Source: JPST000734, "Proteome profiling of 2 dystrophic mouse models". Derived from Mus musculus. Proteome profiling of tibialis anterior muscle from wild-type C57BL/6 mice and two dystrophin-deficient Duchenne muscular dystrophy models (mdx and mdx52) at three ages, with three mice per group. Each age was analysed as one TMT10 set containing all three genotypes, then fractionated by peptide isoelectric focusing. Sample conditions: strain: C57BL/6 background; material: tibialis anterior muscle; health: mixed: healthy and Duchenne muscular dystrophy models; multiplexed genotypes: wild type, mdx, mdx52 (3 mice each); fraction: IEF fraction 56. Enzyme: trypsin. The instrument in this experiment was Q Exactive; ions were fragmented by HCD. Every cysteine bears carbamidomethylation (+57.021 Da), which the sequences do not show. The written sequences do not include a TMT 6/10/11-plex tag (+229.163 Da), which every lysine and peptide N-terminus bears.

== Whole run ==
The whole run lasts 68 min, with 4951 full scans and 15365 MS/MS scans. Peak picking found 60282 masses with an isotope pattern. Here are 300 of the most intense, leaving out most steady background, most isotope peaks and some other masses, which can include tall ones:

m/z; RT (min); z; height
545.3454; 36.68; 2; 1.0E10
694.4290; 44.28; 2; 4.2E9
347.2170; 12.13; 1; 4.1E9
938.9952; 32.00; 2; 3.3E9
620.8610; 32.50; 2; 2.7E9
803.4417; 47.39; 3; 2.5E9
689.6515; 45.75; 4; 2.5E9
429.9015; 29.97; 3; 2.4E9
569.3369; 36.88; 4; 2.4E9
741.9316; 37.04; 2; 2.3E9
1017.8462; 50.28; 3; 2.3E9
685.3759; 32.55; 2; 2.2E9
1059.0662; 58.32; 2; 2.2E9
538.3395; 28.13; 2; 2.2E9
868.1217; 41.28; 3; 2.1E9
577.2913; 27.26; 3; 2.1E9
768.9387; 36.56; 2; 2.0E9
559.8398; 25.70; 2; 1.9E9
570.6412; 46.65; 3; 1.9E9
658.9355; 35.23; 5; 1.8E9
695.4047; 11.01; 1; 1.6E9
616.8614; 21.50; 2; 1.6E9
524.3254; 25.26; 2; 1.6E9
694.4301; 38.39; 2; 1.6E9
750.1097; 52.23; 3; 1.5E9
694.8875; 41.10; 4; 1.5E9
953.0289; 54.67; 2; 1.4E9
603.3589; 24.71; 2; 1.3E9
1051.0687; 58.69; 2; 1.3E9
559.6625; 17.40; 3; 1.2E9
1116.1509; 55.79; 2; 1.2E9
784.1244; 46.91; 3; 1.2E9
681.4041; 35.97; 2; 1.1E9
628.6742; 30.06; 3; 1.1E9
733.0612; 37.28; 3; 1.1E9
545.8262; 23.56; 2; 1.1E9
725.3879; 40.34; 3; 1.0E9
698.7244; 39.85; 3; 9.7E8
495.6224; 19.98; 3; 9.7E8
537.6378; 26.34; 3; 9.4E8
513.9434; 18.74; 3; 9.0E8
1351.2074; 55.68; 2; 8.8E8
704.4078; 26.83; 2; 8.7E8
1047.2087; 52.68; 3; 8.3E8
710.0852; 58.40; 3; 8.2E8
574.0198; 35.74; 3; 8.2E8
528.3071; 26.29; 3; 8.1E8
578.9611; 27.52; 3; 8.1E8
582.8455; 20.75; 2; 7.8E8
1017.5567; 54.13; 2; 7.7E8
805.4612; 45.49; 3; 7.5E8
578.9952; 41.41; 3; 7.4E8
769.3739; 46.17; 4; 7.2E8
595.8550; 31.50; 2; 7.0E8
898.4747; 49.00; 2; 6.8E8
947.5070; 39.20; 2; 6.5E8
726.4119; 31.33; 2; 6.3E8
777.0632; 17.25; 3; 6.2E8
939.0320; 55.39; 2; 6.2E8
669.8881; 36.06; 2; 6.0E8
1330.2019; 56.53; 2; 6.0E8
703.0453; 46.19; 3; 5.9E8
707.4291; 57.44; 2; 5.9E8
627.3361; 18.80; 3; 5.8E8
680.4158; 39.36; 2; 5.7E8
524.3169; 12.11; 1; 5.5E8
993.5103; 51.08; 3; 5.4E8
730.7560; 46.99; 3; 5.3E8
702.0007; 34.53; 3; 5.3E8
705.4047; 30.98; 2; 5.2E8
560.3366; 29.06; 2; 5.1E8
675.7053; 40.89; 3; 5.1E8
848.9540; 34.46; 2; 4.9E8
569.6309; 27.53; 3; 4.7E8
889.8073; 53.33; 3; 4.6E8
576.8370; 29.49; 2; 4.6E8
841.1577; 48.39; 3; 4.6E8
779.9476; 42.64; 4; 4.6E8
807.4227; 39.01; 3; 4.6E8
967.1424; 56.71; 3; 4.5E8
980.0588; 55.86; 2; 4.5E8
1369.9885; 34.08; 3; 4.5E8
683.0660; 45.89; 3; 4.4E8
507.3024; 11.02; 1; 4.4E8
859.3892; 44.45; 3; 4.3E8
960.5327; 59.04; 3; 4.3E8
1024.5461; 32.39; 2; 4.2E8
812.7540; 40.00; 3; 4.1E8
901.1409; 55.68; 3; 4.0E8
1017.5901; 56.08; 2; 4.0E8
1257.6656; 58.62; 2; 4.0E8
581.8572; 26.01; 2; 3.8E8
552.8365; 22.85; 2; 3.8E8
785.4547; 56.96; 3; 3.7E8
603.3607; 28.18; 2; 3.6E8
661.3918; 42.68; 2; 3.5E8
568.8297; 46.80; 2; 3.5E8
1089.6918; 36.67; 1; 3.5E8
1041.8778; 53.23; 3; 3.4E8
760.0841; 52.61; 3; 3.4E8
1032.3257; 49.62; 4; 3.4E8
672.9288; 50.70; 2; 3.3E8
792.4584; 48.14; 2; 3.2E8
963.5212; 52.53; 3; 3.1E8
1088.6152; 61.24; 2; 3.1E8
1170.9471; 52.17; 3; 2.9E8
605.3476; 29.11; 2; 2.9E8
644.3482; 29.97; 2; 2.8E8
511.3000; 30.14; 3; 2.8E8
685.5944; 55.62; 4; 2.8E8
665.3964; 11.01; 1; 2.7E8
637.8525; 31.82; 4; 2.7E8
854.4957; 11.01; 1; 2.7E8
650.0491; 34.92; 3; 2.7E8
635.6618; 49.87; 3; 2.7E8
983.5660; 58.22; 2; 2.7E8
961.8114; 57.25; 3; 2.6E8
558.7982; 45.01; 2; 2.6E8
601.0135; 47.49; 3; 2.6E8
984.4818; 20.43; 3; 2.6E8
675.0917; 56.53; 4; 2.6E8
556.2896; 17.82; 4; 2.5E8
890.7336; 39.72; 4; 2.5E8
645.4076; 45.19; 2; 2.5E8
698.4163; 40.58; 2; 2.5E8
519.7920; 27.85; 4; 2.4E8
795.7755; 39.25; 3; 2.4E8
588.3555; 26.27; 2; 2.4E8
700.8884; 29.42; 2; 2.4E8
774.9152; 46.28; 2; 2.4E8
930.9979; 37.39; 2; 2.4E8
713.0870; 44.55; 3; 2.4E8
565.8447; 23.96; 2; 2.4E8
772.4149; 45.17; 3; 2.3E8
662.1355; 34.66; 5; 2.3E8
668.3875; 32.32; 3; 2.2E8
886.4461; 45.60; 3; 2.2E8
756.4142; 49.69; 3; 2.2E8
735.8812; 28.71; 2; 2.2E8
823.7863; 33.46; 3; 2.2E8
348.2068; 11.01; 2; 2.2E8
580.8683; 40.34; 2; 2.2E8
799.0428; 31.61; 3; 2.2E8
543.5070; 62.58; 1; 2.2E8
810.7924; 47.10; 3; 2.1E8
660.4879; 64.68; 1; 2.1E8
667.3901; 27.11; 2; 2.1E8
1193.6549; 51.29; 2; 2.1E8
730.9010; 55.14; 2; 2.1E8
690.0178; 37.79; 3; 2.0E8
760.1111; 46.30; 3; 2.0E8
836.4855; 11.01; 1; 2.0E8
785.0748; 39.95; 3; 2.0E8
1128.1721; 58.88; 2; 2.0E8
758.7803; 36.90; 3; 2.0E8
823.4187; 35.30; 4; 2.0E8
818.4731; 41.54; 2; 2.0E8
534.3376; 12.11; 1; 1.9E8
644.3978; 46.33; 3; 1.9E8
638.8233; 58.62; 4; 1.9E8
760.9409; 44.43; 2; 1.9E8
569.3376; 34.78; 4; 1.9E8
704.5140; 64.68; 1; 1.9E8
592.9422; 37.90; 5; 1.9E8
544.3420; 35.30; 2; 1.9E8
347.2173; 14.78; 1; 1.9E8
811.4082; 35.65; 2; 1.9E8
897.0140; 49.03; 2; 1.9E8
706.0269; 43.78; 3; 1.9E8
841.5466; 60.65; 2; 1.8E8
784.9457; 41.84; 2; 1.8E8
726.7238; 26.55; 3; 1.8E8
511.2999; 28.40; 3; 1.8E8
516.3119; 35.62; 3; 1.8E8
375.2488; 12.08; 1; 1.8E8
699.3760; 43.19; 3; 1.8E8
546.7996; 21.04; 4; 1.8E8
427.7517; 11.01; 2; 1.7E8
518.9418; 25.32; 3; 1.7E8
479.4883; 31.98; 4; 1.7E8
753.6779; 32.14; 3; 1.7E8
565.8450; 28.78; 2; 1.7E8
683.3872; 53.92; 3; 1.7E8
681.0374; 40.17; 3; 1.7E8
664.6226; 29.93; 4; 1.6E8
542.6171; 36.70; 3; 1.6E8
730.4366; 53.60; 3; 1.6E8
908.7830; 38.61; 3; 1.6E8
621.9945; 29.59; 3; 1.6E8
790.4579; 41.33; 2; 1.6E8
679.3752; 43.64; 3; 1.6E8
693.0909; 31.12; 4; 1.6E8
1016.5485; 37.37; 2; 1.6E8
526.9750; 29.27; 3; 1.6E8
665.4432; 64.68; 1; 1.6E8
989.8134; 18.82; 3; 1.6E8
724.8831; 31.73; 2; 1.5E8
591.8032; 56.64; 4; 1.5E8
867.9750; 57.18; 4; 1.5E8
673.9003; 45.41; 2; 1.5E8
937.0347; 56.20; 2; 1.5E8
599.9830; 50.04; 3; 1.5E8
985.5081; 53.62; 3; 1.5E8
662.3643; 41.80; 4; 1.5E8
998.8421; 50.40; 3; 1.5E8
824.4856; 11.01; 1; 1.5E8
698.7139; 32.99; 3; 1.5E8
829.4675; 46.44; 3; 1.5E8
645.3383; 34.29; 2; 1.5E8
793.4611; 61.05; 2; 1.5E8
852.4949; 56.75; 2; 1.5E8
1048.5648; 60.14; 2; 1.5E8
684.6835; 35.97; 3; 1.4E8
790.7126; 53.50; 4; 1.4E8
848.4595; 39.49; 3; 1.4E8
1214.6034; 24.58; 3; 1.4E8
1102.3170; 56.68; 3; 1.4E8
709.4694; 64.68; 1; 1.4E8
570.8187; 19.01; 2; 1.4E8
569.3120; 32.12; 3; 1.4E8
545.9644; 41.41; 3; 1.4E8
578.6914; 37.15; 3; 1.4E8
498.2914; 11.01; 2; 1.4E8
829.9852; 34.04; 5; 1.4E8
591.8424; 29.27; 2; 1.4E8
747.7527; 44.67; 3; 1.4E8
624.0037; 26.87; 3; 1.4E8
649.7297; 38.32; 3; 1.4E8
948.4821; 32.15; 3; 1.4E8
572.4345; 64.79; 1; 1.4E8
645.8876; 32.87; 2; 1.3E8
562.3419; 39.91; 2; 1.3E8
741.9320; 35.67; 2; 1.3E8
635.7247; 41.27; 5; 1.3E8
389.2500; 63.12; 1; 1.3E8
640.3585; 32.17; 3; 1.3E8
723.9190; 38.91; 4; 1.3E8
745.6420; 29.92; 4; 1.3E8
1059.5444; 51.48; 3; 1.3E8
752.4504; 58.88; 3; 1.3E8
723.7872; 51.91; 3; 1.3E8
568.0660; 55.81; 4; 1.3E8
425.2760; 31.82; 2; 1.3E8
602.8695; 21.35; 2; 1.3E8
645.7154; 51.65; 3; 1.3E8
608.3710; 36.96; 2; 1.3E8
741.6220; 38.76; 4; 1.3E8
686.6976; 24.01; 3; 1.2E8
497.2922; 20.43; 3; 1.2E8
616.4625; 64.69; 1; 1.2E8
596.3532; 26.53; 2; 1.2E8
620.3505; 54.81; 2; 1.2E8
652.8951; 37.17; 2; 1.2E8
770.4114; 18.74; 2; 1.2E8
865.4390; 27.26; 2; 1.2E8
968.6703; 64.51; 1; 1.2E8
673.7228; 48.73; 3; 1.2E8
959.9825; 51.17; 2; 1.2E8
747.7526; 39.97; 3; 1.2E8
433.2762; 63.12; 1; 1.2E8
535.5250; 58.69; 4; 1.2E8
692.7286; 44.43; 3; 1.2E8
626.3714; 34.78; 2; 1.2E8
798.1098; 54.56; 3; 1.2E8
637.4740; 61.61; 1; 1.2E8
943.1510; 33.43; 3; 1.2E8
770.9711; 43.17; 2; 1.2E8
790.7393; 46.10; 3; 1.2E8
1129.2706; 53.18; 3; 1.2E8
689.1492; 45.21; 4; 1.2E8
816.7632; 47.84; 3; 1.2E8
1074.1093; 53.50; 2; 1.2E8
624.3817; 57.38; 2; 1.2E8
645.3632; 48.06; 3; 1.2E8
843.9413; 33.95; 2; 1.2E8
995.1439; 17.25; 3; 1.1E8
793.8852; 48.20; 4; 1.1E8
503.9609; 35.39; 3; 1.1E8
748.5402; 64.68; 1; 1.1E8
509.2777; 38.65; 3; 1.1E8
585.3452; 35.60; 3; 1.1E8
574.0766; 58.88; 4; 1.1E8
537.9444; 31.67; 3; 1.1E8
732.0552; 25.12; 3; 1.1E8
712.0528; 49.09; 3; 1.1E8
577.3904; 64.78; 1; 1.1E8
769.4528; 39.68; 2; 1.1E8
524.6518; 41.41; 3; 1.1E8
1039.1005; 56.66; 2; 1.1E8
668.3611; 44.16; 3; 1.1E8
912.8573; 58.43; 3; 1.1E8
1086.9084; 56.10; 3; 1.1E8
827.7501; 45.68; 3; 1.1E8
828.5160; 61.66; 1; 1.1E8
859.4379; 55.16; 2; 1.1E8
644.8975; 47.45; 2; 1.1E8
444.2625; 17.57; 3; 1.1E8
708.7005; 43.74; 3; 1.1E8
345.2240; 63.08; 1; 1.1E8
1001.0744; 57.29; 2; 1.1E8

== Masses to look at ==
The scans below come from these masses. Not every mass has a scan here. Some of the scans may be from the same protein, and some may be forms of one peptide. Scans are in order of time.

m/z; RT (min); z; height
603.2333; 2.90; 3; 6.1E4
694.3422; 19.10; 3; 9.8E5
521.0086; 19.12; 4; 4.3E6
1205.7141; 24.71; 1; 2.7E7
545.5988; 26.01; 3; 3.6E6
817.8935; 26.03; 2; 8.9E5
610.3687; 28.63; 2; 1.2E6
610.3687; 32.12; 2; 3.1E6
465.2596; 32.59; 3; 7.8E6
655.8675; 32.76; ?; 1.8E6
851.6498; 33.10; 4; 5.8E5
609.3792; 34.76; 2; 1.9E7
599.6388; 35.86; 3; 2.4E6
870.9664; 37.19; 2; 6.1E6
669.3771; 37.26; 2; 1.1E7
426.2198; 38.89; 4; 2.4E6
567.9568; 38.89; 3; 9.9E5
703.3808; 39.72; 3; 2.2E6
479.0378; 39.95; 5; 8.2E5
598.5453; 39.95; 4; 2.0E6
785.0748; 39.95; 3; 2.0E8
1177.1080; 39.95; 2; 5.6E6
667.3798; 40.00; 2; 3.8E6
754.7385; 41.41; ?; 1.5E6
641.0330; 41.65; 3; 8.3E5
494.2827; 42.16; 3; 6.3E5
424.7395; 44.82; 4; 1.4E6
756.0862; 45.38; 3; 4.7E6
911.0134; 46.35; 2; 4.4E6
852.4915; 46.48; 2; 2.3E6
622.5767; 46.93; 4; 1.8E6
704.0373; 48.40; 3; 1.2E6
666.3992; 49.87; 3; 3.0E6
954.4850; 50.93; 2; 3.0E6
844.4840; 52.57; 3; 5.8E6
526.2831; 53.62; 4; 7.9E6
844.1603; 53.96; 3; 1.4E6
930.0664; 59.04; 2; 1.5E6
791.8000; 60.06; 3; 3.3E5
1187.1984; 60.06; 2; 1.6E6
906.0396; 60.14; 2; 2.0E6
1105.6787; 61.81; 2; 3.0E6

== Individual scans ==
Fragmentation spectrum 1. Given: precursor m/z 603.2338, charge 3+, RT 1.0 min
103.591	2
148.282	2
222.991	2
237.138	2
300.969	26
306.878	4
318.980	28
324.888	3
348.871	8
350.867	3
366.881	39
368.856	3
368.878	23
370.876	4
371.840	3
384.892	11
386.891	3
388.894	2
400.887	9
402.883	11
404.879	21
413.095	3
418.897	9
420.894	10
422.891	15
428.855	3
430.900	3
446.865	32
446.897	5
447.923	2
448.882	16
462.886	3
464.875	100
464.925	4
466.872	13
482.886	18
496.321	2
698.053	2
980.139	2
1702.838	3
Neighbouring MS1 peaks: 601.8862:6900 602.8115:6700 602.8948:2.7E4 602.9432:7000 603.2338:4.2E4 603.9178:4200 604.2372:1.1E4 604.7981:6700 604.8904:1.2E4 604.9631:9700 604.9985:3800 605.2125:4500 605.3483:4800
Fragment assignments: no assignments
Suggested sequence: none found

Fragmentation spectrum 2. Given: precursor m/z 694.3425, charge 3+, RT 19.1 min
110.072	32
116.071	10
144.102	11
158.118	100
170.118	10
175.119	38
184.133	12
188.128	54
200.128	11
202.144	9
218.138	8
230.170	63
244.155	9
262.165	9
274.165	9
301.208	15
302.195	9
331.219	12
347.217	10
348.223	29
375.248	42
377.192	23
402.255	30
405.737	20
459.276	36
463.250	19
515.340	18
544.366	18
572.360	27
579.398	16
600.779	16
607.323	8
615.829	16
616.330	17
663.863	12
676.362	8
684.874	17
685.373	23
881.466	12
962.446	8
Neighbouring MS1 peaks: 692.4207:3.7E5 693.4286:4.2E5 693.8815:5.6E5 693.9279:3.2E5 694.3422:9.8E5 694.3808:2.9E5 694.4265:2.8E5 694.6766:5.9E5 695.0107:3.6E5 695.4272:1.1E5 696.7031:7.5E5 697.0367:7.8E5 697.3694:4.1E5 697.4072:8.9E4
Fragment assignments:
intact tag 230.17
y1 175.12
b3 459.28
Imm-H 110.07
b2 402.26
y3(2+) 348.22
b4 572.36
y4(2+) 405.74
y5(2+) 463.25
a4 544.37
y7(2+) 600.78
b1 331.22
b7 881.47
Suggested sequence: TAGIHGDCDDDKYR
Confidence in the match: 99%
From: Zinc finger protein-like 1 (Zfpl1, Q9DB43)

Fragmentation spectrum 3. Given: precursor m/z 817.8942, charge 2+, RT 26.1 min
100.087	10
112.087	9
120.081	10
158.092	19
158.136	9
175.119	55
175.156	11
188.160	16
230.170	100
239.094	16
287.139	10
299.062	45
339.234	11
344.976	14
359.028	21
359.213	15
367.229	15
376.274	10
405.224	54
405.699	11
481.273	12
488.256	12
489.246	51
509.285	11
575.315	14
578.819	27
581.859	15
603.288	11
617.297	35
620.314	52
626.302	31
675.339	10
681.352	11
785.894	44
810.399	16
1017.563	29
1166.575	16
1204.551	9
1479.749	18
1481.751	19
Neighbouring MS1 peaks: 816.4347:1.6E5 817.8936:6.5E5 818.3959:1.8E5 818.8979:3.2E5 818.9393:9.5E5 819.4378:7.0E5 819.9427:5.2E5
Fragment assignments:
intact tag 230.17
y1 175.12
y3-CH4SO 405.22
precursor-CH4SO(2+) 785.89
y1-NH3 158.09
b5 810.40
b8 1166.58
b1 367.23
b2 481.27
a1 339.23
b4 681.35
b5(2+) 405.70
Imm-F 120.08
Imm-R-NH3 112.09
Suggested sequence: HNAEELQDFM(ox)R
Confidence in the match: 99%
From: RNA polymerase II-associated protein 3 (Rpap3, Q9D706)

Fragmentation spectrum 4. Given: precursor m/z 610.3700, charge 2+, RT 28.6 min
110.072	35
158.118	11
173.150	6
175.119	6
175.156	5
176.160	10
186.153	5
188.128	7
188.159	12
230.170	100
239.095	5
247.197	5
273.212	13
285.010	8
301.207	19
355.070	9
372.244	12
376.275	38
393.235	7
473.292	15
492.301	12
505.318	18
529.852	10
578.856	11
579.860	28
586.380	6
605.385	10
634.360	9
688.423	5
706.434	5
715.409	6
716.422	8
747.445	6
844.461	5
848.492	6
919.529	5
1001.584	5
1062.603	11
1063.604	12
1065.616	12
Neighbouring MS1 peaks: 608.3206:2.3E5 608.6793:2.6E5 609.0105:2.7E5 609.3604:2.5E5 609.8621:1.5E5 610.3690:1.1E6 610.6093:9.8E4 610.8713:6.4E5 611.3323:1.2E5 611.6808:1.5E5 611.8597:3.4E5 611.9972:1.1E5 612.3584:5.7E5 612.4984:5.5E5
Fragment assignments:
intact tag 230.17
y1 376.28
b1 301.21
y2 505.32
b3 473.29
a1 273.21
b2 372.24
y3 634.36
y5 848.49
b4 586.38
y4 747.45
y6 919.53
b6 844.46
Suggested sequence: AATLEEK
Confidence in the match: 99%
From: Myosin-14 (Myh14, Q6URW6)

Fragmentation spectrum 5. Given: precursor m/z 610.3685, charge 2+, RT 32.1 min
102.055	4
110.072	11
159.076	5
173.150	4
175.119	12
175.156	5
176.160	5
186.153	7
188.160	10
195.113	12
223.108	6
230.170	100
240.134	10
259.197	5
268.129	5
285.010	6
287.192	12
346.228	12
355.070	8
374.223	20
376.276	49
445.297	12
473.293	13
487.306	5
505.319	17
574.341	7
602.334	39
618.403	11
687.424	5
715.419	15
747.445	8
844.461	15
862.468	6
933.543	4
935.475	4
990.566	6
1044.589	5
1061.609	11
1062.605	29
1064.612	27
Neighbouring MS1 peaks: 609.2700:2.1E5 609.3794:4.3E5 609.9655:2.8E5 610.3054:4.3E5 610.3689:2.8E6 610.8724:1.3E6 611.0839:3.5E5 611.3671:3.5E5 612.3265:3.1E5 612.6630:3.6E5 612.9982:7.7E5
Fragment assignments:
intact tag 230.17
y1 376.28
b4 602.33
b2 374.22
y2 505.32
b5 715.42
b6 844.46
b3 473.29
a3 445.30
b1 287.19
a2 346.23
y3 618.40
y4 747.45
a4 574.34
a1 259.20
y2-H2O 487.31
a5 687.42
Imm-E 102.06
y6 933.54
Suggested sequence: GSVELEK
Confidence in the match: 99%
From: Intersectin-1 (Itsn1, Q9Z0R4)

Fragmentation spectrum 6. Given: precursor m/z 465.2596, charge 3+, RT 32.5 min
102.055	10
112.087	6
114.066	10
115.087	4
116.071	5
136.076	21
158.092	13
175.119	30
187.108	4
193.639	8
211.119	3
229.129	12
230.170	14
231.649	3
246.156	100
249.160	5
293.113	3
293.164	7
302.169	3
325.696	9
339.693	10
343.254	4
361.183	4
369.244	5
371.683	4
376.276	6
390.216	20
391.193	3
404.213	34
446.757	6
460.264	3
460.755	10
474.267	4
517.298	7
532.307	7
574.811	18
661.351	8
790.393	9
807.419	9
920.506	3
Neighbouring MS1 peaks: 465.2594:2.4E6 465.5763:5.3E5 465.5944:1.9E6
Fragment assignments:
y2 246.16
b4(2+) 404.21
y1 175.12
Imm-Y 136.08
b7(2+) 574.81
intact tag 230.17
y1-NH3 158.09
y2-NH3 229.13
b3(2+) 339.69
b5(2+) 460.76
Imm-E 102.06
b4-NH3 790.39
b4 807.42
b3-NH3 661.35
b1(2+) 193.64
b6(2+) 517.30
b2-NH3 532.31
Imm-R-NH3 112.09
y4 474.27
y3 361.18
b5 920.51
int YE 293.11
Suggested sequence: RYEEILDAR
Confidence in the match: 99%
From: Golgin subfamily A member 4 (Golga4, Q91VW5)

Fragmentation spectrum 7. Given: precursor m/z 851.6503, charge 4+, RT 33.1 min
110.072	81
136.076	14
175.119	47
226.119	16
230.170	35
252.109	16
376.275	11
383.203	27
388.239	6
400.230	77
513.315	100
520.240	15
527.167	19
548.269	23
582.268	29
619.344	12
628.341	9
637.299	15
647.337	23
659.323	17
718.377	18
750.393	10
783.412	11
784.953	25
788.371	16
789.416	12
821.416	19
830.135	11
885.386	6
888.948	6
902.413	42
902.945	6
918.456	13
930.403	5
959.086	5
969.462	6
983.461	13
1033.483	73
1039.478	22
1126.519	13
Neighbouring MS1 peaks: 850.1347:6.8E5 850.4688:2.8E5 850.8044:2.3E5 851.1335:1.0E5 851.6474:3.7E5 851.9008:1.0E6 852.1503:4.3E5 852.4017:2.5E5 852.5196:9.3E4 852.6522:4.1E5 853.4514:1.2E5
Fragment assignments:
y4 513.32
Imm-H 110.07
y3 400.23
b8 1033.48
y1 175.12
y7 902.41
intact tag 230.17
y3-NH3 383.20
b3 548.27
b4 647.34
y8 1039.48
b13(2+) 821.42
int HNCD 527.17
b5 718.38
b10(2+) 659.32
int PQ 226.12
int HN 252.11
y6 788.37
y8(2+) 520.24
Imm-Y 136.08
b18(2+) 1126.52
b7 918.46
b6 789.42
a4 619.34
y5 628.34
b2 388.24
b14(2+) 902.95
y7-NH3 885.39
Suggested sequence: GTCVAAEDQRPINYCETGLHNCDIPQR
Confidence in the match: 99%
From: Nidogen-1 (Nid1, P10493)

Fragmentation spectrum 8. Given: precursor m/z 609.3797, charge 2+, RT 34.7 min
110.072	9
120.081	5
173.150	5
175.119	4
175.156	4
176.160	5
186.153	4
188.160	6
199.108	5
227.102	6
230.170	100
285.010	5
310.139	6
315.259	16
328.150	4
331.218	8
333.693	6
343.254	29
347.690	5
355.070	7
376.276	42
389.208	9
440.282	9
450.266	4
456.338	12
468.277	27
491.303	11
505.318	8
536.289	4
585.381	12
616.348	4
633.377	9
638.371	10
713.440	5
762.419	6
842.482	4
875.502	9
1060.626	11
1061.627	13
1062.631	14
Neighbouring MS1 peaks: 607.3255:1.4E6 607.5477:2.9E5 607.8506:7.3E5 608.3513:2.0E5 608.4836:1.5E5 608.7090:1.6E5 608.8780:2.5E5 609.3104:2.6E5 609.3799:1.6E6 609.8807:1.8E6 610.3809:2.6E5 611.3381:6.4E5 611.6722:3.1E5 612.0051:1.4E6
Fragment assignments: no assignments
Suggested sequence: unidentified

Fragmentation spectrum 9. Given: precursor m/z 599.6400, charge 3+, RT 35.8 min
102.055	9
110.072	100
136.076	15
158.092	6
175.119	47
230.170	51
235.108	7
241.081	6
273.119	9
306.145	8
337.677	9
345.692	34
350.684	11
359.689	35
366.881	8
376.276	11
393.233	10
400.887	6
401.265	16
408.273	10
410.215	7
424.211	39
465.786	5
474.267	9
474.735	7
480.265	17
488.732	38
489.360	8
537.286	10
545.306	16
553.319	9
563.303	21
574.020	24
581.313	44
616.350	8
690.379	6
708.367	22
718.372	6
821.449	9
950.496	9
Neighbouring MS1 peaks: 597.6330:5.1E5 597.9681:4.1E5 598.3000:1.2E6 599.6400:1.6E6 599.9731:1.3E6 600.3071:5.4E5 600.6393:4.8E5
Fragment assignments:
Imm-H 110.07
intact tag 230.17
y1 175.12
b3 581.31
b5(2+) 424.21
b6(2+) 488.73
b4(2+) 359.69
y6 708.37
b3-H2O 563.30
b2 480.27
y5 545.31
Imm-Y 136.08
b4-H2O(2+) 350.68
b1 393.23
y7 821.45
y8 950.50
y2-NH3 273.12
y4 474.27
Imm-E 102.06
a3 553.32
int YAA 306.15
int YA 235.11
a4 690.38
b4 718.37
y1-NH3 158.09
Suggested sequence: YSTHEEIYAAIDR
Confidence in the match: 99%
From: Collagen alpha-5(VI) chain (Col6a5, A6H584)

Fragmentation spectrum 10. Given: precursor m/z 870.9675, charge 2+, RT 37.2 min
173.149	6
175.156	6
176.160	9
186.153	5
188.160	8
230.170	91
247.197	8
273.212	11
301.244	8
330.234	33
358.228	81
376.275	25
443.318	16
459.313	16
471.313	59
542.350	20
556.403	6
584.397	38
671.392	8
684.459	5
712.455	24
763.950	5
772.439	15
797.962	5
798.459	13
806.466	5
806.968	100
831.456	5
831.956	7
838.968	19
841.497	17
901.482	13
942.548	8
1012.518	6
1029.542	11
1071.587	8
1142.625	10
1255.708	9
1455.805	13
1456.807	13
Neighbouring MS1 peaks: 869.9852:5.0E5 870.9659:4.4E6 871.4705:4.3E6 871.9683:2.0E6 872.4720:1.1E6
Fragment assignments:
intact tag 230.17
b1 358.23
b2 471.31
b3 584.40
a1 330.23
y1 376.28
b4 712.46
precursor-CH4SO(2+) 838.97
b5 841.50
y2-CH4SO 459.31
a2 443.32
b6 942.55
b7 1071.59
a3 556.40
a4 684.46
Suggested sequence: QLLQETEM(ox)M(ox)K
Confidence in the match: 99%
From: Melanoma inhibitory activity protein 2 (Mia2, Q91ZV0)

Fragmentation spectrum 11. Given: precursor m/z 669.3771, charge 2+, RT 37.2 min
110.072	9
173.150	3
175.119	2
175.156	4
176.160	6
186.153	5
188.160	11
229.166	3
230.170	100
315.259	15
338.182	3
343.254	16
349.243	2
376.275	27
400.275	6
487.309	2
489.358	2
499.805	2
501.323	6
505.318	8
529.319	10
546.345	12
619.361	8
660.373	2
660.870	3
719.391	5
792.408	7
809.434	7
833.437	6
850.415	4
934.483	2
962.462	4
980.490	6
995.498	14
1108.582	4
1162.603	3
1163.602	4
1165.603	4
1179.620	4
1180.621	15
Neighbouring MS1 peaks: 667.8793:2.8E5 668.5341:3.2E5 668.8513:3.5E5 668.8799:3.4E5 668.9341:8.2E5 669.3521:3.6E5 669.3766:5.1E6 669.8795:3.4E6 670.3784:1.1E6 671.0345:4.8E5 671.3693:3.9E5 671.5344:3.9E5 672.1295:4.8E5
Fragment assignments:
intact tag 230.17
y1 376.28
b1 343.25
a1 315.26
y6 995.50
b3 529.32
y2 505.32
y3 619.36
y4-NH3 792.41
y4 809.43
b5 833.44
b2 400.28
a3 501.32
b4 719.39
precursor-NH3(2+) 660.87
y2-H2O 487.31
precursor-H2O(2+) 660.37
Suggested sequence: LGEW(kyn)NEK
Confidence in the match: 90%
From: Tumor protein D54 (Tpd52l2, Q9CYZ2)

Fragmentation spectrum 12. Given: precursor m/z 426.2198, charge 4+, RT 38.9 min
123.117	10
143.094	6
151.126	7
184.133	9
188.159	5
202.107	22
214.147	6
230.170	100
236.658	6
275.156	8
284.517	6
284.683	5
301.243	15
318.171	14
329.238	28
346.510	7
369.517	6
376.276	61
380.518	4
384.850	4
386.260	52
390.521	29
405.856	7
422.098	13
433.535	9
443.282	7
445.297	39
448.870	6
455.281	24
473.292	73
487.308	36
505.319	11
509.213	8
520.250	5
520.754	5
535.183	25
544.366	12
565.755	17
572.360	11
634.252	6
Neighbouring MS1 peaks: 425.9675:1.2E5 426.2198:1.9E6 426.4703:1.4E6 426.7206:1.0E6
Fragment assignments:
intact tag 230.17
b3 473.29
y1 376.28
b2 386.26
a3 445.30
y2-H2O 487.31
b1 329.24
b3-H2O 455.28
y7(2+) 565.76
a1 301.24
a4 544.37
b4 572.36
y2 505.32
y6(2+) 509.21
Suggested sequence: VGSVLQEGCEK, carrying a calcium ion in place of two protons (+37.947 Da) at an undetermined site
Confidence in the match: 90%
From: Succinate dehydrogenase [ubiquinone] flavoprotein subunit, mitochondrial (Sdha, Q8K2B3)

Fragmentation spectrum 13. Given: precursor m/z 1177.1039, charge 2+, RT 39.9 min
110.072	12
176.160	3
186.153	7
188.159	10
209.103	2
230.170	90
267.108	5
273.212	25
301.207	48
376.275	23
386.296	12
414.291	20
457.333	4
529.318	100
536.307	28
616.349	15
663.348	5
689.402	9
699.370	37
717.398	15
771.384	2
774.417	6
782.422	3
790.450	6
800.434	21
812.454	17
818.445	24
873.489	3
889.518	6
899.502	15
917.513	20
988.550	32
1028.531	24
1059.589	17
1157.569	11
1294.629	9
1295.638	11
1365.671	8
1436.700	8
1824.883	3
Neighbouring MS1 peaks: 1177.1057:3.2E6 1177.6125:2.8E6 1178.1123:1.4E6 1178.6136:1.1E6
Fragment assignments:
b3 529.32
intact tag 230.17
b1 301.21
y3 699.37
b8 988.55
y2 536.31
a1 273.21
y6 1028.53
b6 818.45
y1 376.28
b6-H2O 800.43
b7 917.51
b2 414.29
y4 812.45
b9 1059.59
b7-H2O 899.50
b4 616.35
b5 717.40
Imm-H 110.07
a2 386.30
y8 13C 1295.64
y7 1157.57
y8 1294.63
a5 689.40
y10 1436.70
y9 1365.67
a6 790.45
a7 889.52
b11(2+) 663.35
int HE 267.11
int AH 209.10
b13(2+) 771.38
Suggested sequence: ALDSTTVAAHESEIYCK
Confidence in the match: 99%
From: Cysteine and glycine-rich protein 3 (Csrp3, P50462)

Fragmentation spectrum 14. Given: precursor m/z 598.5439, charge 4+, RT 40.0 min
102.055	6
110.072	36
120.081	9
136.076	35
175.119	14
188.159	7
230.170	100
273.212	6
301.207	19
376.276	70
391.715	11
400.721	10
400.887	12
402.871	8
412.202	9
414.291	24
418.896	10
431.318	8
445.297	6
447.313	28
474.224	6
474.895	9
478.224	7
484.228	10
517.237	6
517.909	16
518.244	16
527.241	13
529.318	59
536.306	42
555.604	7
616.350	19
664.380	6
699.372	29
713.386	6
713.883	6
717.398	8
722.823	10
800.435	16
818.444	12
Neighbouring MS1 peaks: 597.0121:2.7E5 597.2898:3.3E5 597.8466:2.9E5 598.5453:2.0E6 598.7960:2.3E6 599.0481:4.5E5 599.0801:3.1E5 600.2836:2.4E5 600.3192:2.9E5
Against scan 13, this peptide measures about 37.95 Da heavier. Recurring here: that scan's b2, b3, b4, b5, b6, y1, y2 and y3.
Fragment assignments:
intact tag 230.17
y1 376.28
b3 529.32
y2 536.31
Imm-H 110.07
Imm-Y 136.08
y3 699.37
b2 414.29
b1 301.21
b4 616.35
b6-H2O 800.44
b6 818.44
b5 717.40
Imm-E 102.06
a1 273.21
Suggested sequence: ALDSTTVAAHESEIYCK with a calcium ion in place of two protons (+37.947 Da) (unlocalised)
Confidence in the match: 90%
From: Cysteine and glycine-rich protein 3 (Csrp3, P50462)

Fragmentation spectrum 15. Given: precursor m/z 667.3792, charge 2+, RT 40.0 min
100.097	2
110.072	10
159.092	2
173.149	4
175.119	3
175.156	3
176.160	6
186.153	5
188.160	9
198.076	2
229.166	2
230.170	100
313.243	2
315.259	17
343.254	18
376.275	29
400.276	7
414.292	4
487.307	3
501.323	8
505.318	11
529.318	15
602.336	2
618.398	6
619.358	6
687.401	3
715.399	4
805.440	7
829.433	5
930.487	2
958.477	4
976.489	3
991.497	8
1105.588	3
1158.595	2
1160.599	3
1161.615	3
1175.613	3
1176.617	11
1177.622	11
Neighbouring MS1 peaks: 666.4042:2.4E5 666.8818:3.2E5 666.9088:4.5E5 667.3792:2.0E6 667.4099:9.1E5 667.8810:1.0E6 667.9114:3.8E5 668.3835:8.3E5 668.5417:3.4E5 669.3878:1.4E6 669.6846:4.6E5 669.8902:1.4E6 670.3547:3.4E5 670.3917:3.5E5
Against scan 11, the neutral mass is about 4.00 Da lighter. Recurring here: scan 11's b1, b2, b3, y1, y2 and y3. Moved by the same mass: scan 11's b4 to 715.40, b5 to 829.43, y4 to 805.44, y6 to 991.50.
Fragment assignments:
intact tag 230.17
y1 376.28
b1 343.25
a1 315.26
b3 529.32
y2 505.32
y6 991.50
a3 501.32
y4 805.44
b2 400.28
y3 619.36
b5 829.43
b4 715.40
b6 958.48
y2-H2O 487.31
a4 687.40
y3-NH3 602.34
a6 930.49
Imm-W 159.09
Suggested sequence: LGEWNEK
Confidence in the match: 99%
From: Tumor protein D54 (Tpd52l2, Q9CYZ2)

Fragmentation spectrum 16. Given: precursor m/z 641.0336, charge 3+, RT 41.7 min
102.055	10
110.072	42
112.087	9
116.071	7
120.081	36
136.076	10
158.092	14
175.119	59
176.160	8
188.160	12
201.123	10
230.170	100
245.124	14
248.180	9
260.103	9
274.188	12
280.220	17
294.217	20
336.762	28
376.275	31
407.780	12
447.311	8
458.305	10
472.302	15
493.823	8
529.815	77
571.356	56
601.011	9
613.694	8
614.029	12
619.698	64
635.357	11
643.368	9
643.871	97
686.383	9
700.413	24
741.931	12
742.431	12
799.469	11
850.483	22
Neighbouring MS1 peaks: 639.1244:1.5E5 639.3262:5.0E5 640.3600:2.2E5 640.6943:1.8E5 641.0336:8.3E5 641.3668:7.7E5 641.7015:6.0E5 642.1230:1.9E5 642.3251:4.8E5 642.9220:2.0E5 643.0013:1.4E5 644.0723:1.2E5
Fragment assignments:
intact tag 230.17
b7(2+) 643.87
b5(2+) 529.82
precursor-CH4SO(3+) 619.70
y1 175.12
y5-CH4SO 571.36
b8(2+) 700.41
b1(2+) 294.22
b4(2+) 472.30
y1-NH3 158.09
y2-NH3 245.12
b3(2+) 407.78
y7-CH4SO 799.47
y5 635.36
Imm-E 102.06
y6-CH4SO 686.38
Imm-R-NH3 112.09
Suggested sequence: KINEDIDLM(ox)ISR
Confidence in the match: 99%
From: Myocyte-specific enhancer factor 2C (Mef2c, Q8CFN5)

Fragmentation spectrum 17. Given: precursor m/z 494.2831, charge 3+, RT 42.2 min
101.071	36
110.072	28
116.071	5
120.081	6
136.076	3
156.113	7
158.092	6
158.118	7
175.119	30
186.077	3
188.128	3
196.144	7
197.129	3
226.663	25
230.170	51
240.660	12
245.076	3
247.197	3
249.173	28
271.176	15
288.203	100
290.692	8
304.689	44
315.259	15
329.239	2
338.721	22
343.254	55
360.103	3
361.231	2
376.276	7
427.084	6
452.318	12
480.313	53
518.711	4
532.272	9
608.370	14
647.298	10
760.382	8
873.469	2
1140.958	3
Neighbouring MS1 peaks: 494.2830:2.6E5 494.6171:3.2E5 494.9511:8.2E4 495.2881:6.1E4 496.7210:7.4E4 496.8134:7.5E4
Fragment assignments:
y2 288.20
b1 343.25
b2 480.31
intact tag 230.17
b3(2+) 304.69
Imm-Q 101.07
y1 175.12
Imm-H 110.07
a1 315.26
y2-NH3 271.18
b3 608.37
b2(2+) 240.66
a2 452.32
y5 647.30
y4 532.27
y6 760.38
y1-NH3 158.09
int DED 360.10
int DE 245.08
y7 873.47
b4(2+) 361.23
Suggested sequence: LHQLLDEDLR
Confidence in the match: 99%
From: E3 ubiquitin-protein ligase TRIM8 (Trim8, Q99PJ2)

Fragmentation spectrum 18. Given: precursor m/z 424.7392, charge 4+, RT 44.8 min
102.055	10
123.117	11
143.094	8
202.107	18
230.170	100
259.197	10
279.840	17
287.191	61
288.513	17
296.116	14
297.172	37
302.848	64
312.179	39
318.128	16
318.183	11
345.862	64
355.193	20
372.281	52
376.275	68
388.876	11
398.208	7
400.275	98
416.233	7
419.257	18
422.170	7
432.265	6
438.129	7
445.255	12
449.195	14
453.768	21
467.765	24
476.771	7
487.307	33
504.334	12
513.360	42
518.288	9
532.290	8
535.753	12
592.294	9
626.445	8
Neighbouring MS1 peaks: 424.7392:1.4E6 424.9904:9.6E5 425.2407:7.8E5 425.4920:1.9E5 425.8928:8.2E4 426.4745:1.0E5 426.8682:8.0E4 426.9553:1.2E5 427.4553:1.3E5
Fragment assignments:
intact tag 230.17
b2 400.28
y1 376.28
b1 287.19
a2 372.28
b3 513.36
y2-NH3 487.31
y5-NH3(2+) 449.20
y7(2+) 535.75
y2 504.33
Imm-E 102.06
a1 259.20
y8(2+) 592.29
b4 626.45
int VGNE(ca) 438.13
Suggested sequence: GIILVGNEEQK with a calcium ion in place of two protons (+37.947 Da); the site is not settled
Confidence in the match: 90%
From: Complex I assembly factor ACAD9, mitochondrial (Acad9, Q8JZN5)

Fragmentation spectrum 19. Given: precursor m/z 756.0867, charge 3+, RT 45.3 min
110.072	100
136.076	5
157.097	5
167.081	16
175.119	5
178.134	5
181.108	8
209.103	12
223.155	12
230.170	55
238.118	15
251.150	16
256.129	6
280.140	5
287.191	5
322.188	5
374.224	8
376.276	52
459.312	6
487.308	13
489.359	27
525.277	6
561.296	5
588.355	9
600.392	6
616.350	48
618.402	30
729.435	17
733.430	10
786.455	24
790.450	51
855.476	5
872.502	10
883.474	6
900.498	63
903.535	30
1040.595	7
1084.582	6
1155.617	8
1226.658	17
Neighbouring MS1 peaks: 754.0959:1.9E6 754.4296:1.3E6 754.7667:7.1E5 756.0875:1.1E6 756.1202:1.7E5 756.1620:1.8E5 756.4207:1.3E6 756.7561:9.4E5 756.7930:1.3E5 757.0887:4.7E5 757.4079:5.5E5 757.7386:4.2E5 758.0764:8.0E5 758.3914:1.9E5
Fragment assignments:
Imm-H 110.07
b7 900.50
intact tag 230.17
y1 376.28
y5 790.45
b4 616.35
y3 618.40
y6 903.54
y2 489.36
b6 786.46
b5 729.44
b11 1226.66
int HL 251.15
int PSA-H2O 238.12
b3 487.31
int AH 209.10
int HL-CO 223.16
y4 733.43
a7 872.50
a4 588.36
b2 374.22
b10 1155.62
int AH-CO 181.11
y7 1040.60
b7-NH3 883.47
a3 459.31
y3-H2O 600.39
b9 1084.58
int PSA 256.13
b1 287.19
int AHL 322.19
int AAH 280.14
Suggested sequence: GSLELGNPSAAHLGDELK
Confidence in the match: 99%
From: Supervillin (Svil, Q8K4L3)

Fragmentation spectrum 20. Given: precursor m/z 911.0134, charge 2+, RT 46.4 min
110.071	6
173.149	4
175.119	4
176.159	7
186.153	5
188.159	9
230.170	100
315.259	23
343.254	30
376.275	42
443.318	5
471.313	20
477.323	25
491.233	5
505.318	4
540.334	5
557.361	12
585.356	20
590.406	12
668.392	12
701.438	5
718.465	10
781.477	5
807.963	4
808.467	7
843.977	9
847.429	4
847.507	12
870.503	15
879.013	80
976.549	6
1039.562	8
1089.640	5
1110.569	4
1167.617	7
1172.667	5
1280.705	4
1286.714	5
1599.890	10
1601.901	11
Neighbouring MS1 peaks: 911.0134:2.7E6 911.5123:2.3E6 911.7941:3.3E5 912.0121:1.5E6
Fragment assignments:
intact tag 230.17
precursor-CH4SO(2+) 879.01
y1 376.28
b1 343.25
y2 477.32
a1 315.26
b2 471.31
b3 585.36
y3 590.41
b4-CH4SO 668.39
a3 557.36
y5 847.51
y4 718.47
b7-CH4SO 1039.56
b8-CH4SO 1167.62
y6 976.55
y7 1089.64
a2 443.32
b5-CH4SO 781.48
y4-NH3 701.44
y8-CH4SO 1172.67
y9-CH4SO 1286.71
b9-CH4SO 1280.71
Suggested sequence: LQNM(ox)LEEQLTK
Confidence in the match: 99%
From: GRIP1-associated protein 1 (Gripap1, Q8VD04)

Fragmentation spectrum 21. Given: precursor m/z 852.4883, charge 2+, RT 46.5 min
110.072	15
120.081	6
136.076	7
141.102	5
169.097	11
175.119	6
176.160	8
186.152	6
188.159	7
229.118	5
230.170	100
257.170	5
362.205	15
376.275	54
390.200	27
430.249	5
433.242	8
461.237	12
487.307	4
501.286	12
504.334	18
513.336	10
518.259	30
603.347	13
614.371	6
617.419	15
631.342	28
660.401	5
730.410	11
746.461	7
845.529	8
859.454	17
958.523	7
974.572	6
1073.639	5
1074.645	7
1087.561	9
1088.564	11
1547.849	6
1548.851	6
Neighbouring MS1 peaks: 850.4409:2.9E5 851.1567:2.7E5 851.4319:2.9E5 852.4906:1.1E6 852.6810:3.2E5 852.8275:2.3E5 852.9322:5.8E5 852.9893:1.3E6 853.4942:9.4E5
Fragment assignments:
intact tag 230.17
y1 376.28
b3 518.26
b4 631.34
b1 390.20
y2 504.33
b6 859.45
y3 617.42
a1 362.21
a4 603.35
b2 461.24
b5 730.41
b8 13C 1088.56
b8 1087.56
y5 845.53
a2 433.24
y4 746.46
b7 958.52
y6 974.57
int VE 229.12
y7 1073.64
y2-NH3 487.31
Suggested sequence: CAGIVEVEIQK
Confidence in the match: 99%
From: Scavenger receptor cysteine-rich type 1 protein M130 (Cd163, Q2VLH6)

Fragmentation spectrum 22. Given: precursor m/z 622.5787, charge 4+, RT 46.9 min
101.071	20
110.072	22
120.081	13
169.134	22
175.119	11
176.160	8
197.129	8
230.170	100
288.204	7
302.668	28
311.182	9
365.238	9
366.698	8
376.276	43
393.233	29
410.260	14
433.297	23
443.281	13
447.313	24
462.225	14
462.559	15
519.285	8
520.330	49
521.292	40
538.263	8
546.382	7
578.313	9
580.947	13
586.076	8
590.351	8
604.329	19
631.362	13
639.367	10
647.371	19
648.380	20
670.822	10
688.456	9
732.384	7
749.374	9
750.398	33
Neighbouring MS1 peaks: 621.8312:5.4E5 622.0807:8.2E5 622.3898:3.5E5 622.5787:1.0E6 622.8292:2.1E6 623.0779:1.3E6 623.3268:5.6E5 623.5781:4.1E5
Fragment assignments:
intact tag 230.17
y3 520.33
y1 376.28
b2 521.29
b4 750.40
b1 393.23
y2 433.30
Imm-Q 101.07
b3-H2O 604.33
y4-NH3 631.36
a1 365.24
b4-H2O 732.38
Suggested sequence: YQTQPVTLGEVEQVQSGK and a potassium ion in place of a proton (+37.956 Da), position not fixed by the fragments
Confidence in the match: 40%
Alternative assignments: something else (confidence 60%)
From: Supervillin (Svil, Q8K4L3), if the peptide is right

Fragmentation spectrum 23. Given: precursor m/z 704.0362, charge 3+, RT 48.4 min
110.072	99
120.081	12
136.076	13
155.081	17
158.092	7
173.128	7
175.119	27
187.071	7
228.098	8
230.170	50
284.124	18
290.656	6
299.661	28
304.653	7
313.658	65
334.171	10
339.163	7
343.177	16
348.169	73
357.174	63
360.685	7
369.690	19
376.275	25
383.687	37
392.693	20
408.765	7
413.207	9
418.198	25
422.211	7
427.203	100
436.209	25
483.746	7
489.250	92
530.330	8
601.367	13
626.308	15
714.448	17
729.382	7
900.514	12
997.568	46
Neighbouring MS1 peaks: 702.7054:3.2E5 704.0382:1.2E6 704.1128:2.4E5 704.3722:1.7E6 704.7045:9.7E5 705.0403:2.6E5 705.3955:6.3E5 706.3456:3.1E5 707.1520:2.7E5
Fragment assignments:
b7-H2O(2+) 427.20
Imm-H 110.07
b3 489.25
b5-H2O(2+) 348.17
b4(2+) 313.66
b5(2+) 357.17
intact tag 230.17
y9 997.57
b6-H2O(2+) 383.69
y1 175.12
b7(2+) 436.21
b6(2+) 392.69
int EPG 284.12
int PG 155.08
y6 714.45
b4 626.31
y5 601.37
y8 900.51
y4 530.33
b4-H2O(2+) 304.65
b8-H2O(2+) 483.75
int GE 187.07
y1-NH3 158.09
Suggested sequence: GSDHSASLEPGELAE(me)LVR
Confidence in the match: 85%
Alternative assignments: something else (confidence 15%)
From: N-acetylneuraminate-9-phosphate synthase (Nans, Q99J77)

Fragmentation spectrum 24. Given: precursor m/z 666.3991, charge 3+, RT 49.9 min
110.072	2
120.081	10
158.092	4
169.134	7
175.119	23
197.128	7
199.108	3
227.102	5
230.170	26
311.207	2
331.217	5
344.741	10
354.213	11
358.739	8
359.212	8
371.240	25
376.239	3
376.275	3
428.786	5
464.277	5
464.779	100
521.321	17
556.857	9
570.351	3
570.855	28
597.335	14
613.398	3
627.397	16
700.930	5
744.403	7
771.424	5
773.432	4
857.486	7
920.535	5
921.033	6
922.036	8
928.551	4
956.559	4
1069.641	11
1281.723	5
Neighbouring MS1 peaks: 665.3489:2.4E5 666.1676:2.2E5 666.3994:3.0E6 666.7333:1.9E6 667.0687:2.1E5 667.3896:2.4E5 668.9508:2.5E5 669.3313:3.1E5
Fragment assignments:
y8(2+) 570.86
intact tag 230.17
y1 175.12
y7(2+) 521.32
y9(2+) 627.40
b3 597.34
Imm-F 120.08
b5 857.49
b4 744.40
y6-NH3(2+) 464.28
y10(2+) 700.93
b6 956.56
y1-NH3 158.09
Imm-H 110.07
Suggested sequence: MVHFIVPVKNQAR
Confidence in the match: 90%
From: N-acetyl-beta-glucosaminyl-glycoprotein 4-beta-N-acetylgalactosaminyltransferase 1 (B4galnt4, Q766D5)

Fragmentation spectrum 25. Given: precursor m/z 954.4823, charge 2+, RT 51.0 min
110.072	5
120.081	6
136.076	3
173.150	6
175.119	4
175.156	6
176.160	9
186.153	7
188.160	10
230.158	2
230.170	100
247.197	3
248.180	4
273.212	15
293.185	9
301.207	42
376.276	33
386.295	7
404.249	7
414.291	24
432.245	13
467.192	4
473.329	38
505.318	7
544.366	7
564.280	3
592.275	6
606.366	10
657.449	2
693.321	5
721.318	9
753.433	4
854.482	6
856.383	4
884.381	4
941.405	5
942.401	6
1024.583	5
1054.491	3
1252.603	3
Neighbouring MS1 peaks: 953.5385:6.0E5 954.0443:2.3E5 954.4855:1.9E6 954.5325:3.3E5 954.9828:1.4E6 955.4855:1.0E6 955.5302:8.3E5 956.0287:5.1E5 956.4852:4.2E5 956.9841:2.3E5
Fragment assignments:
intact tag 230.17
y1 376.28
b1 432.25
y3 606.37
b3 721.32
y2 505.32
a1 404.25
y5 854.48
b5 13C 942.40
Imm-F 120.08
b2 592.28
a3 693.32
b5 941.41
y7 1024.58
b4 884.38
a4 856.38
y4 753.43
a2 564.28
Imm-Y 136.08
b6 1054.49
Suggested sequence: W(ox)CEYGLTFTEK
Confidence in the match: 90%
From: Non-selective voltage-gated ion channel VDAC2 (Vdac2, Q60930)

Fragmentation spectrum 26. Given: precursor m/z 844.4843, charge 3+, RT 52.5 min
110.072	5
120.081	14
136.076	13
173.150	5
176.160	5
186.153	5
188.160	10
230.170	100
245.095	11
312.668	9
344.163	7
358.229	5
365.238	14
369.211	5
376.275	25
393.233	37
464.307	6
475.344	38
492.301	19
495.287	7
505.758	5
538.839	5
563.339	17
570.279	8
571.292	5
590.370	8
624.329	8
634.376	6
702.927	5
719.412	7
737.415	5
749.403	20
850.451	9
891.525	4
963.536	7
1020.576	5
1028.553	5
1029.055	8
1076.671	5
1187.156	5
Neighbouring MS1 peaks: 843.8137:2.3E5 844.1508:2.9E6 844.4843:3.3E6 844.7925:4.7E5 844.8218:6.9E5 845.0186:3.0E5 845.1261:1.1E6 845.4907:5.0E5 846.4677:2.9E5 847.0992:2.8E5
Fragment assignments:
intact tag 230.17
y2 475.34
b1 393.23
y1 376.28
b5 749.40
b2 492.30
b3 563.34
a1 365.24
Imm-Y 136.08
b6 850.45
b14(2+) 13C 1029.06
y3 590.37
b7 963.54
y4 719.41
b4 634.38
a2 464.31
y8(2+) 702.93
y5 1076.67
y5(2+) 538.84
b14(2+) 1028.55
y11(2+) 891.53
Suggested sequence: YVAADTLYSQIKEDVK isolated at M+1
Confidence in the match: 99%
From: Dystonin (Dst, Q91ZU6)

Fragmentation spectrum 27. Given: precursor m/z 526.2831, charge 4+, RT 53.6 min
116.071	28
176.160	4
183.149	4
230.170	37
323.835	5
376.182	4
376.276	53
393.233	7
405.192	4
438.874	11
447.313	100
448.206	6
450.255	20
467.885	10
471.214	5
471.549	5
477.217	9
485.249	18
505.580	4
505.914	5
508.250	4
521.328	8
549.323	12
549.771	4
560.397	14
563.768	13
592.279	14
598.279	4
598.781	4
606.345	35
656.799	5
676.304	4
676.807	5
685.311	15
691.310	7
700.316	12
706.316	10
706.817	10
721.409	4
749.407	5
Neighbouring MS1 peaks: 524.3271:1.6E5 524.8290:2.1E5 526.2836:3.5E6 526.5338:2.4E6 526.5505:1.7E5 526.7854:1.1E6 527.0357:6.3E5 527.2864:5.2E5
Fragment assignments: no assignments
Suggested sequence: no peptide assigned

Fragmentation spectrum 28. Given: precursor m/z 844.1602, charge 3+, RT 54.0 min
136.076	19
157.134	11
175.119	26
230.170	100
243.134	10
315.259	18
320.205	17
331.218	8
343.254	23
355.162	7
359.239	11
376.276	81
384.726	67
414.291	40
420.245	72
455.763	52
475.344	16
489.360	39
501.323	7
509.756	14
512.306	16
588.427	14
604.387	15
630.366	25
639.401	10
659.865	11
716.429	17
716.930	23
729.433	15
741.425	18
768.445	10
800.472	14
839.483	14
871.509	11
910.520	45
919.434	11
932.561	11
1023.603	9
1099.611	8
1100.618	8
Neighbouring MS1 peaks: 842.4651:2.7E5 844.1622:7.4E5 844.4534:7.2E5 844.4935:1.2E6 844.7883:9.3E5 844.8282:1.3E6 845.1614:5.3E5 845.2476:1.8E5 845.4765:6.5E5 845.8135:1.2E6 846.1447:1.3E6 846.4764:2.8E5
Fragment assignments:
intact tag 230.17
b2 414.29
y1 175.12
b4 630.37
y11(2+) 13C 716.93
b1 343.25
Imm-Y 136.08
y7 741.43
a1 315.26
y11(2+) 716.43
b5 729.43
b6 800.47
y3 359.24
b7 871.51
b9 13C 1100.62
b9 1099.61
b3 501.32
Suggested sequence: IASQ(deam)VAALDLGYKPGVEAIR
Confidence in the match: 99%
From: NADH-ubiquinone oxidoreductase 75 kDa subunit, mitochondrial (Ndufs1, Q91VD9)

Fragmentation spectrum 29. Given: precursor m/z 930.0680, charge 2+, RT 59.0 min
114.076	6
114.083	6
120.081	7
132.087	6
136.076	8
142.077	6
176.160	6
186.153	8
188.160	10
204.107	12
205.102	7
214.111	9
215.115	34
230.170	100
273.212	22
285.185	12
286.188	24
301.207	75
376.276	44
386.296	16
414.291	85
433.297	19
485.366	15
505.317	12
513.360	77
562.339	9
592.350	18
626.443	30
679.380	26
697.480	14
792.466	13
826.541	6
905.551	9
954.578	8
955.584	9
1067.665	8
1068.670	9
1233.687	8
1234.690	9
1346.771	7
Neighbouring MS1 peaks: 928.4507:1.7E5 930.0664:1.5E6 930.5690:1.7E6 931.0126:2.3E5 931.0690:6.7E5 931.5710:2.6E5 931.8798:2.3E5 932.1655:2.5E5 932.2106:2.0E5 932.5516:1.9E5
Fragment assignments:
intact tag 230.17
b2 414.29
b3 513.36
b1 301.21
y1 376.28
b4 626.44
y4 679.38
a1 273.21
y3 592.35
a2 386.30
a3 485.37
b5 697.48
y5 792.47
y2 505.32
y6 905.55
b8 13C 1068.67
b7 13C 955.58
y9 13C 1234.69
b8 1067.67
y9 1233.69
b7 954.58
y10 1346.77
Suggested sequence: ALVIAQELLSSEK
Confidence in the match: 99%
From: FYVE, RhoGEF and PH domain-containing protein 5 (Fgd5, Q80UZ0)

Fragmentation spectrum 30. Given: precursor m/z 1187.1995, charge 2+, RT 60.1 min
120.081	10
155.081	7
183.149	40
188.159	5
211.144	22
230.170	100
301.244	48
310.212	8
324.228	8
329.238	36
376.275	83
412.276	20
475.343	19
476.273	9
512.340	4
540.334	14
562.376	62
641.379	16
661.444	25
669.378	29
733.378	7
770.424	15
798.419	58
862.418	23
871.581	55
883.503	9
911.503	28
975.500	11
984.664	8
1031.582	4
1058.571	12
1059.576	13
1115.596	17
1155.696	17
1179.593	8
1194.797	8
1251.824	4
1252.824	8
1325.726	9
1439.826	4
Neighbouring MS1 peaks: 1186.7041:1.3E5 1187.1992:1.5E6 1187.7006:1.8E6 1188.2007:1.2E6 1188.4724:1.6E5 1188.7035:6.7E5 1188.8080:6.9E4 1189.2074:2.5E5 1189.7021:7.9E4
Fragment assignments:
intact tag 230.17
y1 376.28
y3 562.38
b5-CH4SO 798.42
y6 871.58
a1 301.24
int PI-CO 183.15
b1 329.24
b4-CH4SO 669.38
b6-CH4SO 911.50
y4 661.44
b5 862.42
int PI 211.14
b2-CH4SO 412.28
y2 475.34
b8-CH4SO 1115.60
b3-CH4SO 540.33
b7-CH4SO 13C 1059.58
b7-CH4SO 1058.57
b6 975.50
Imm-F 120.08
b10-CH4SO 1325.73
b2 476.27
int PIV 310.21
b8 1179.59
y9 1194.80
y7 984.66
int PIL 324.23
int GP 155.08
b4 733.38
y10 1251.82
Suggested sequence: VM(ox)QEEIFGPILPIVSVK
Confidence in the match: 99%
From: Aldehyde dehydrogenase family 3 member A2 (Aldh3a2, P47740)

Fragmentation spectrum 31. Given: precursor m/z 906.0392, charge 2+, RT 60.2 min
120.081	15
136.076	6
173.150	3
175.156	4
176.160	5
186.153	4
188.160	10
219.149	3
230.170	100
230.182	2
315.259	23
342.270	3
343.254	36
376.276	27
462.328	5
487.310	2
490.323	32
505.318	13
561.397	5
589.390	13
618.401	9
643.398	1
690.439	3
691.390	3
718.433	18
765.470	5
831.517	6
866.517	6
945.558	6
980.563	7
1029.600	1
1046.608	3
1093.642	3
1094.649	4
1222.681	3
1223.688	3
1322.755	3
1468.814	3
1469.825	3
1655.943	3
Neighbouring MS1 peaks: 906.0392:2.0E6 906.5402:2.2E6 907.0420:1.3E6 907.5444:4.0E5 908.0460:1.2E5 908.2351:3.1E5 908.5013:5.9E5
Fragment assignments:
intact tag 230.17
b1 343.25
b2 490.32
y1 376.28
a1 315.26
b4 718.43
Imm-F 120.08
y2 505.32
b3 589.39
y3 618.40
y6 980.56
b6 945.56
b5 831.52
y5 866.52
a2 462.33
y4 765.47
a3 561.40
y10 13C 1469.83
y7 1093.64
y10 1468.81
a4 690.44
y8 13C 1223.69
b7 1046.61
y8 1222.68
y2-H2O 487.31
Suggested sequence: IFVELNTFLEK
Confidence in the match: 99%
From: Myoferlin (Myof, Q69ZN7)

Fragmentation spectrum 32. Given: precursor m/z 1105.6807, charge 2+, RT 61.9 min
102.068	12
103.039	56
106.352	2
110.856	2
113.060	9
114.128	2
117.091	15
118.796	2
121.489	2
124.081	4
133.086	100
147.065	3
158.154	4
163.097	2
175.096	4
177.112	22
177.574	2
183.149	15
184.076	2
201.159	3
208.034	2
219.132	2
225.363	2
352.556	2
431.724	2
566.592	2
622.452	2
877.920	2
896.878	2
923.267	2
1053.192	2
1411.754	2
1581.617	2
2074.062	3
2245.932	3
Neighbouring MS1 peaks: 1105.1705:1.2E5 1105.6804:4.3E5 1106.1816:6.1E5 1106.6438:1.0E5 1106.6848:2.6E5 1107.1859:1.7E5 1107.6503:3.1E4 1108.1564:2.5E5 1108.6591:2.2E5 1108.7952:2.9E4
Fragment assignments: no assignments
Suggested sequence: not identified

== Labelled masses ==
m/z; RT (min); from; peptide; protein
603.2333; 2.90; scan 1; unknown; -
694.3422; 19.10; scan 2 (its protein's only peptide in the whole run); TAGIHGDCDDDKYR; Zfpl1 (rests on one peptide)
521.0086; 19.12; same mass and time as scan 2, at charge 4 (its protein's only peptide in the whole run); TAGIHGDCDDDKYR; Zfpl1 (rests on one peptide)
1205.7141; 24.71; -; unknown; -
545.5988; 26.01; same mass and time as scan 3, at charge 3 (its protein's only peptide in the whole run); HNAEELQDFM(ox)R; Rpap3 (rests on one peptide)
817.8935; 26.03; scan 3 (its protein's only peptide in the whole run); HNAEELQDFM(ox)R; Rpap3 (rests on one peptide)
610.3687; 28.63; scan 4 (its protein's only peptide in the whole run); AATLEEK; Myh14 (rests on one peptide)
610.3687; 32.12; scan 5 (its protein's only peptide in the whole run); GSVELEK; Itsn1 (rests on one peptide)
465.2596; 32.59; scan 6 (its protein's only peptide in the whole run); RYEEILDAR; Golga4 (rests on one peptide)
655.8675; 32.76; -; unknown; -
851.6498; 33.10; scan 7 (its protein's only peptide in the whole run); GTCVAAEDQRPINYCETGLHNCDIPQR; Nid1 (rests on one peptide)
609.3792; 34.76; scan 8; unknown; -
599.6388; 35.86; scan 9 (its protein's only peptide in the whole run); YSTHEEIYAAIDR; Col6a5 (rests on one peptide)
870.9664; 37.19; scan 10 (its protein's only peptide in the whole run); QLLQETEM(ox)M(ox)K; Mia2 (rests on one peptide)
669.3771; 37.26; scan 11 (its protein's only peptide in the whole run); LGEW(kyn)NEK; Tpd52l2 (rests on one peptide)
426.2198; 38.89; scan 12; VGSVLQEGCEK + a calcium ion in place of two protons (+37.947 Da) (site open); Sdha
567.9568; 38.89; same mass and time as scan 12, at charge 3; VGSVLQEGCEK with a calcium ion in place of two protons (+37.947 Da) (unlocalised); Sdha
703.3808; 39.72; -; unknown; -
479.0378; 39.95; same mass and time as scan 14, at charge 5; ALDSTTVAAHESEIYCK plus a calcium ion in place of two protons (+37.947 Da), site not determined; Csrp3
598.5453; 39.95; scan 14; ALDSTTVAAHESEIYCK + a calcium ion in place of two protons (+37.947 Da) (site open); Csrp3
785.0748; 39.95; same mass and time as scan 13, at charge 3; ALDSTTVAAHESEIYCK; Csrp3
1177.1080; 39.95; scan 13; ALDSTTVAAHESEIYCK; Csrp3
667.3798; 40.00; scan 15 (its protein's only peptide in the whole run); LGEWNEK; Tpd52l2 (rests on one peptide)
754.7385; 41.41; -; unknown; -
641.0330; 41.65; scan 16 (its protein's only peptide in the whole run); KINEDIDLM(ox)ISR; Mef2c (rests on one peptide)
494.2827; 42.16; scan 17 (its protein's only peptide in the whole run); LHQLLDEDLR; Trim8 (rests on one peptide)
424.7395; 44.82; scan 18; GIILVGNEEQK and a calcium ion in place of two protons (+37.947 Da), position not fixed by the fragments; Acad9
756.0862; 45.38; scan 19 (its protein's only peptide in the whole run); GSLELGNPSAAHLGDELK; Svil (rests on one peptide)
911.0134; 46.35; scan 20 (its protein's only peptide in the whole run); LQNM(ox)LEEQLTK; Gripap1 (rests on one peptide)
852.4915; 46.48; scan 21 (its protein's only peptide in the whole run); CAGIVEVEIQK; Cd163 (rests on one peptide)
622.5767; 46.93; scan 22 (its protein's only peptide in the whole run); YQTQPVTLGEVEQVQSGK, carrying a potassium ion in place of a proton (+37.956 Da) at an undetermined site (only a guess); Svil, if the peptide is right (rests on one peptide)
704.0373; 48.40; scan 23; GSDHSASLEPGELAE(me)LVR; Nans
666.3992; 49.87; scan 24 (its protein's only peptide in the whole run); MVHFIVPVKNQAR; B4galnt4 (rests on one peptide)
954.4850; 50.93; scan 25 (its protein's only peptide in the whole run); W(ox)CEYGLTFTEK; Vdac2 (rests on one peptide)
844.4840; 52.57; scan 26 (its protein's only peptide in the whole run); YVAADTLYSQIKEDVK isolated at M+1; Dst (rests on one peptide)
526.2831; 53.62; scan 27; unknown; -
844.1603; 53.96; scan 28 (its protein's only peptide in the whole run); IASQ(deam)VAALDLGYKPGVEAIR; Ndufs1 (rests on one peptide)
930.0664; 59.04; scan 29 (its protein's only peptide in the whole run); ALVIAQELLSSEK; Fgd5 (rests on one peptide)
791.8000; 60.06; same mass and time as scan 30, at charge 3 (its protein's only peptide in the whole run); VM(ox)QEEIFGPILPIVSVK; Aldh3a2 (rests on one peptide)
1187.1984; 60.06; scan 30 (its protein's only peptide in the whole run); VM(ox)QEEIFGPILPIVSVK; Aldh3a2 (rests on one peptide)
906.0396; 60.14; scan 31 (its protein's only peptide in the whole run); IFVELNTFLEK; Myof (rests on one peptide)
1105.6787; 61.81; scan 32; unknown; -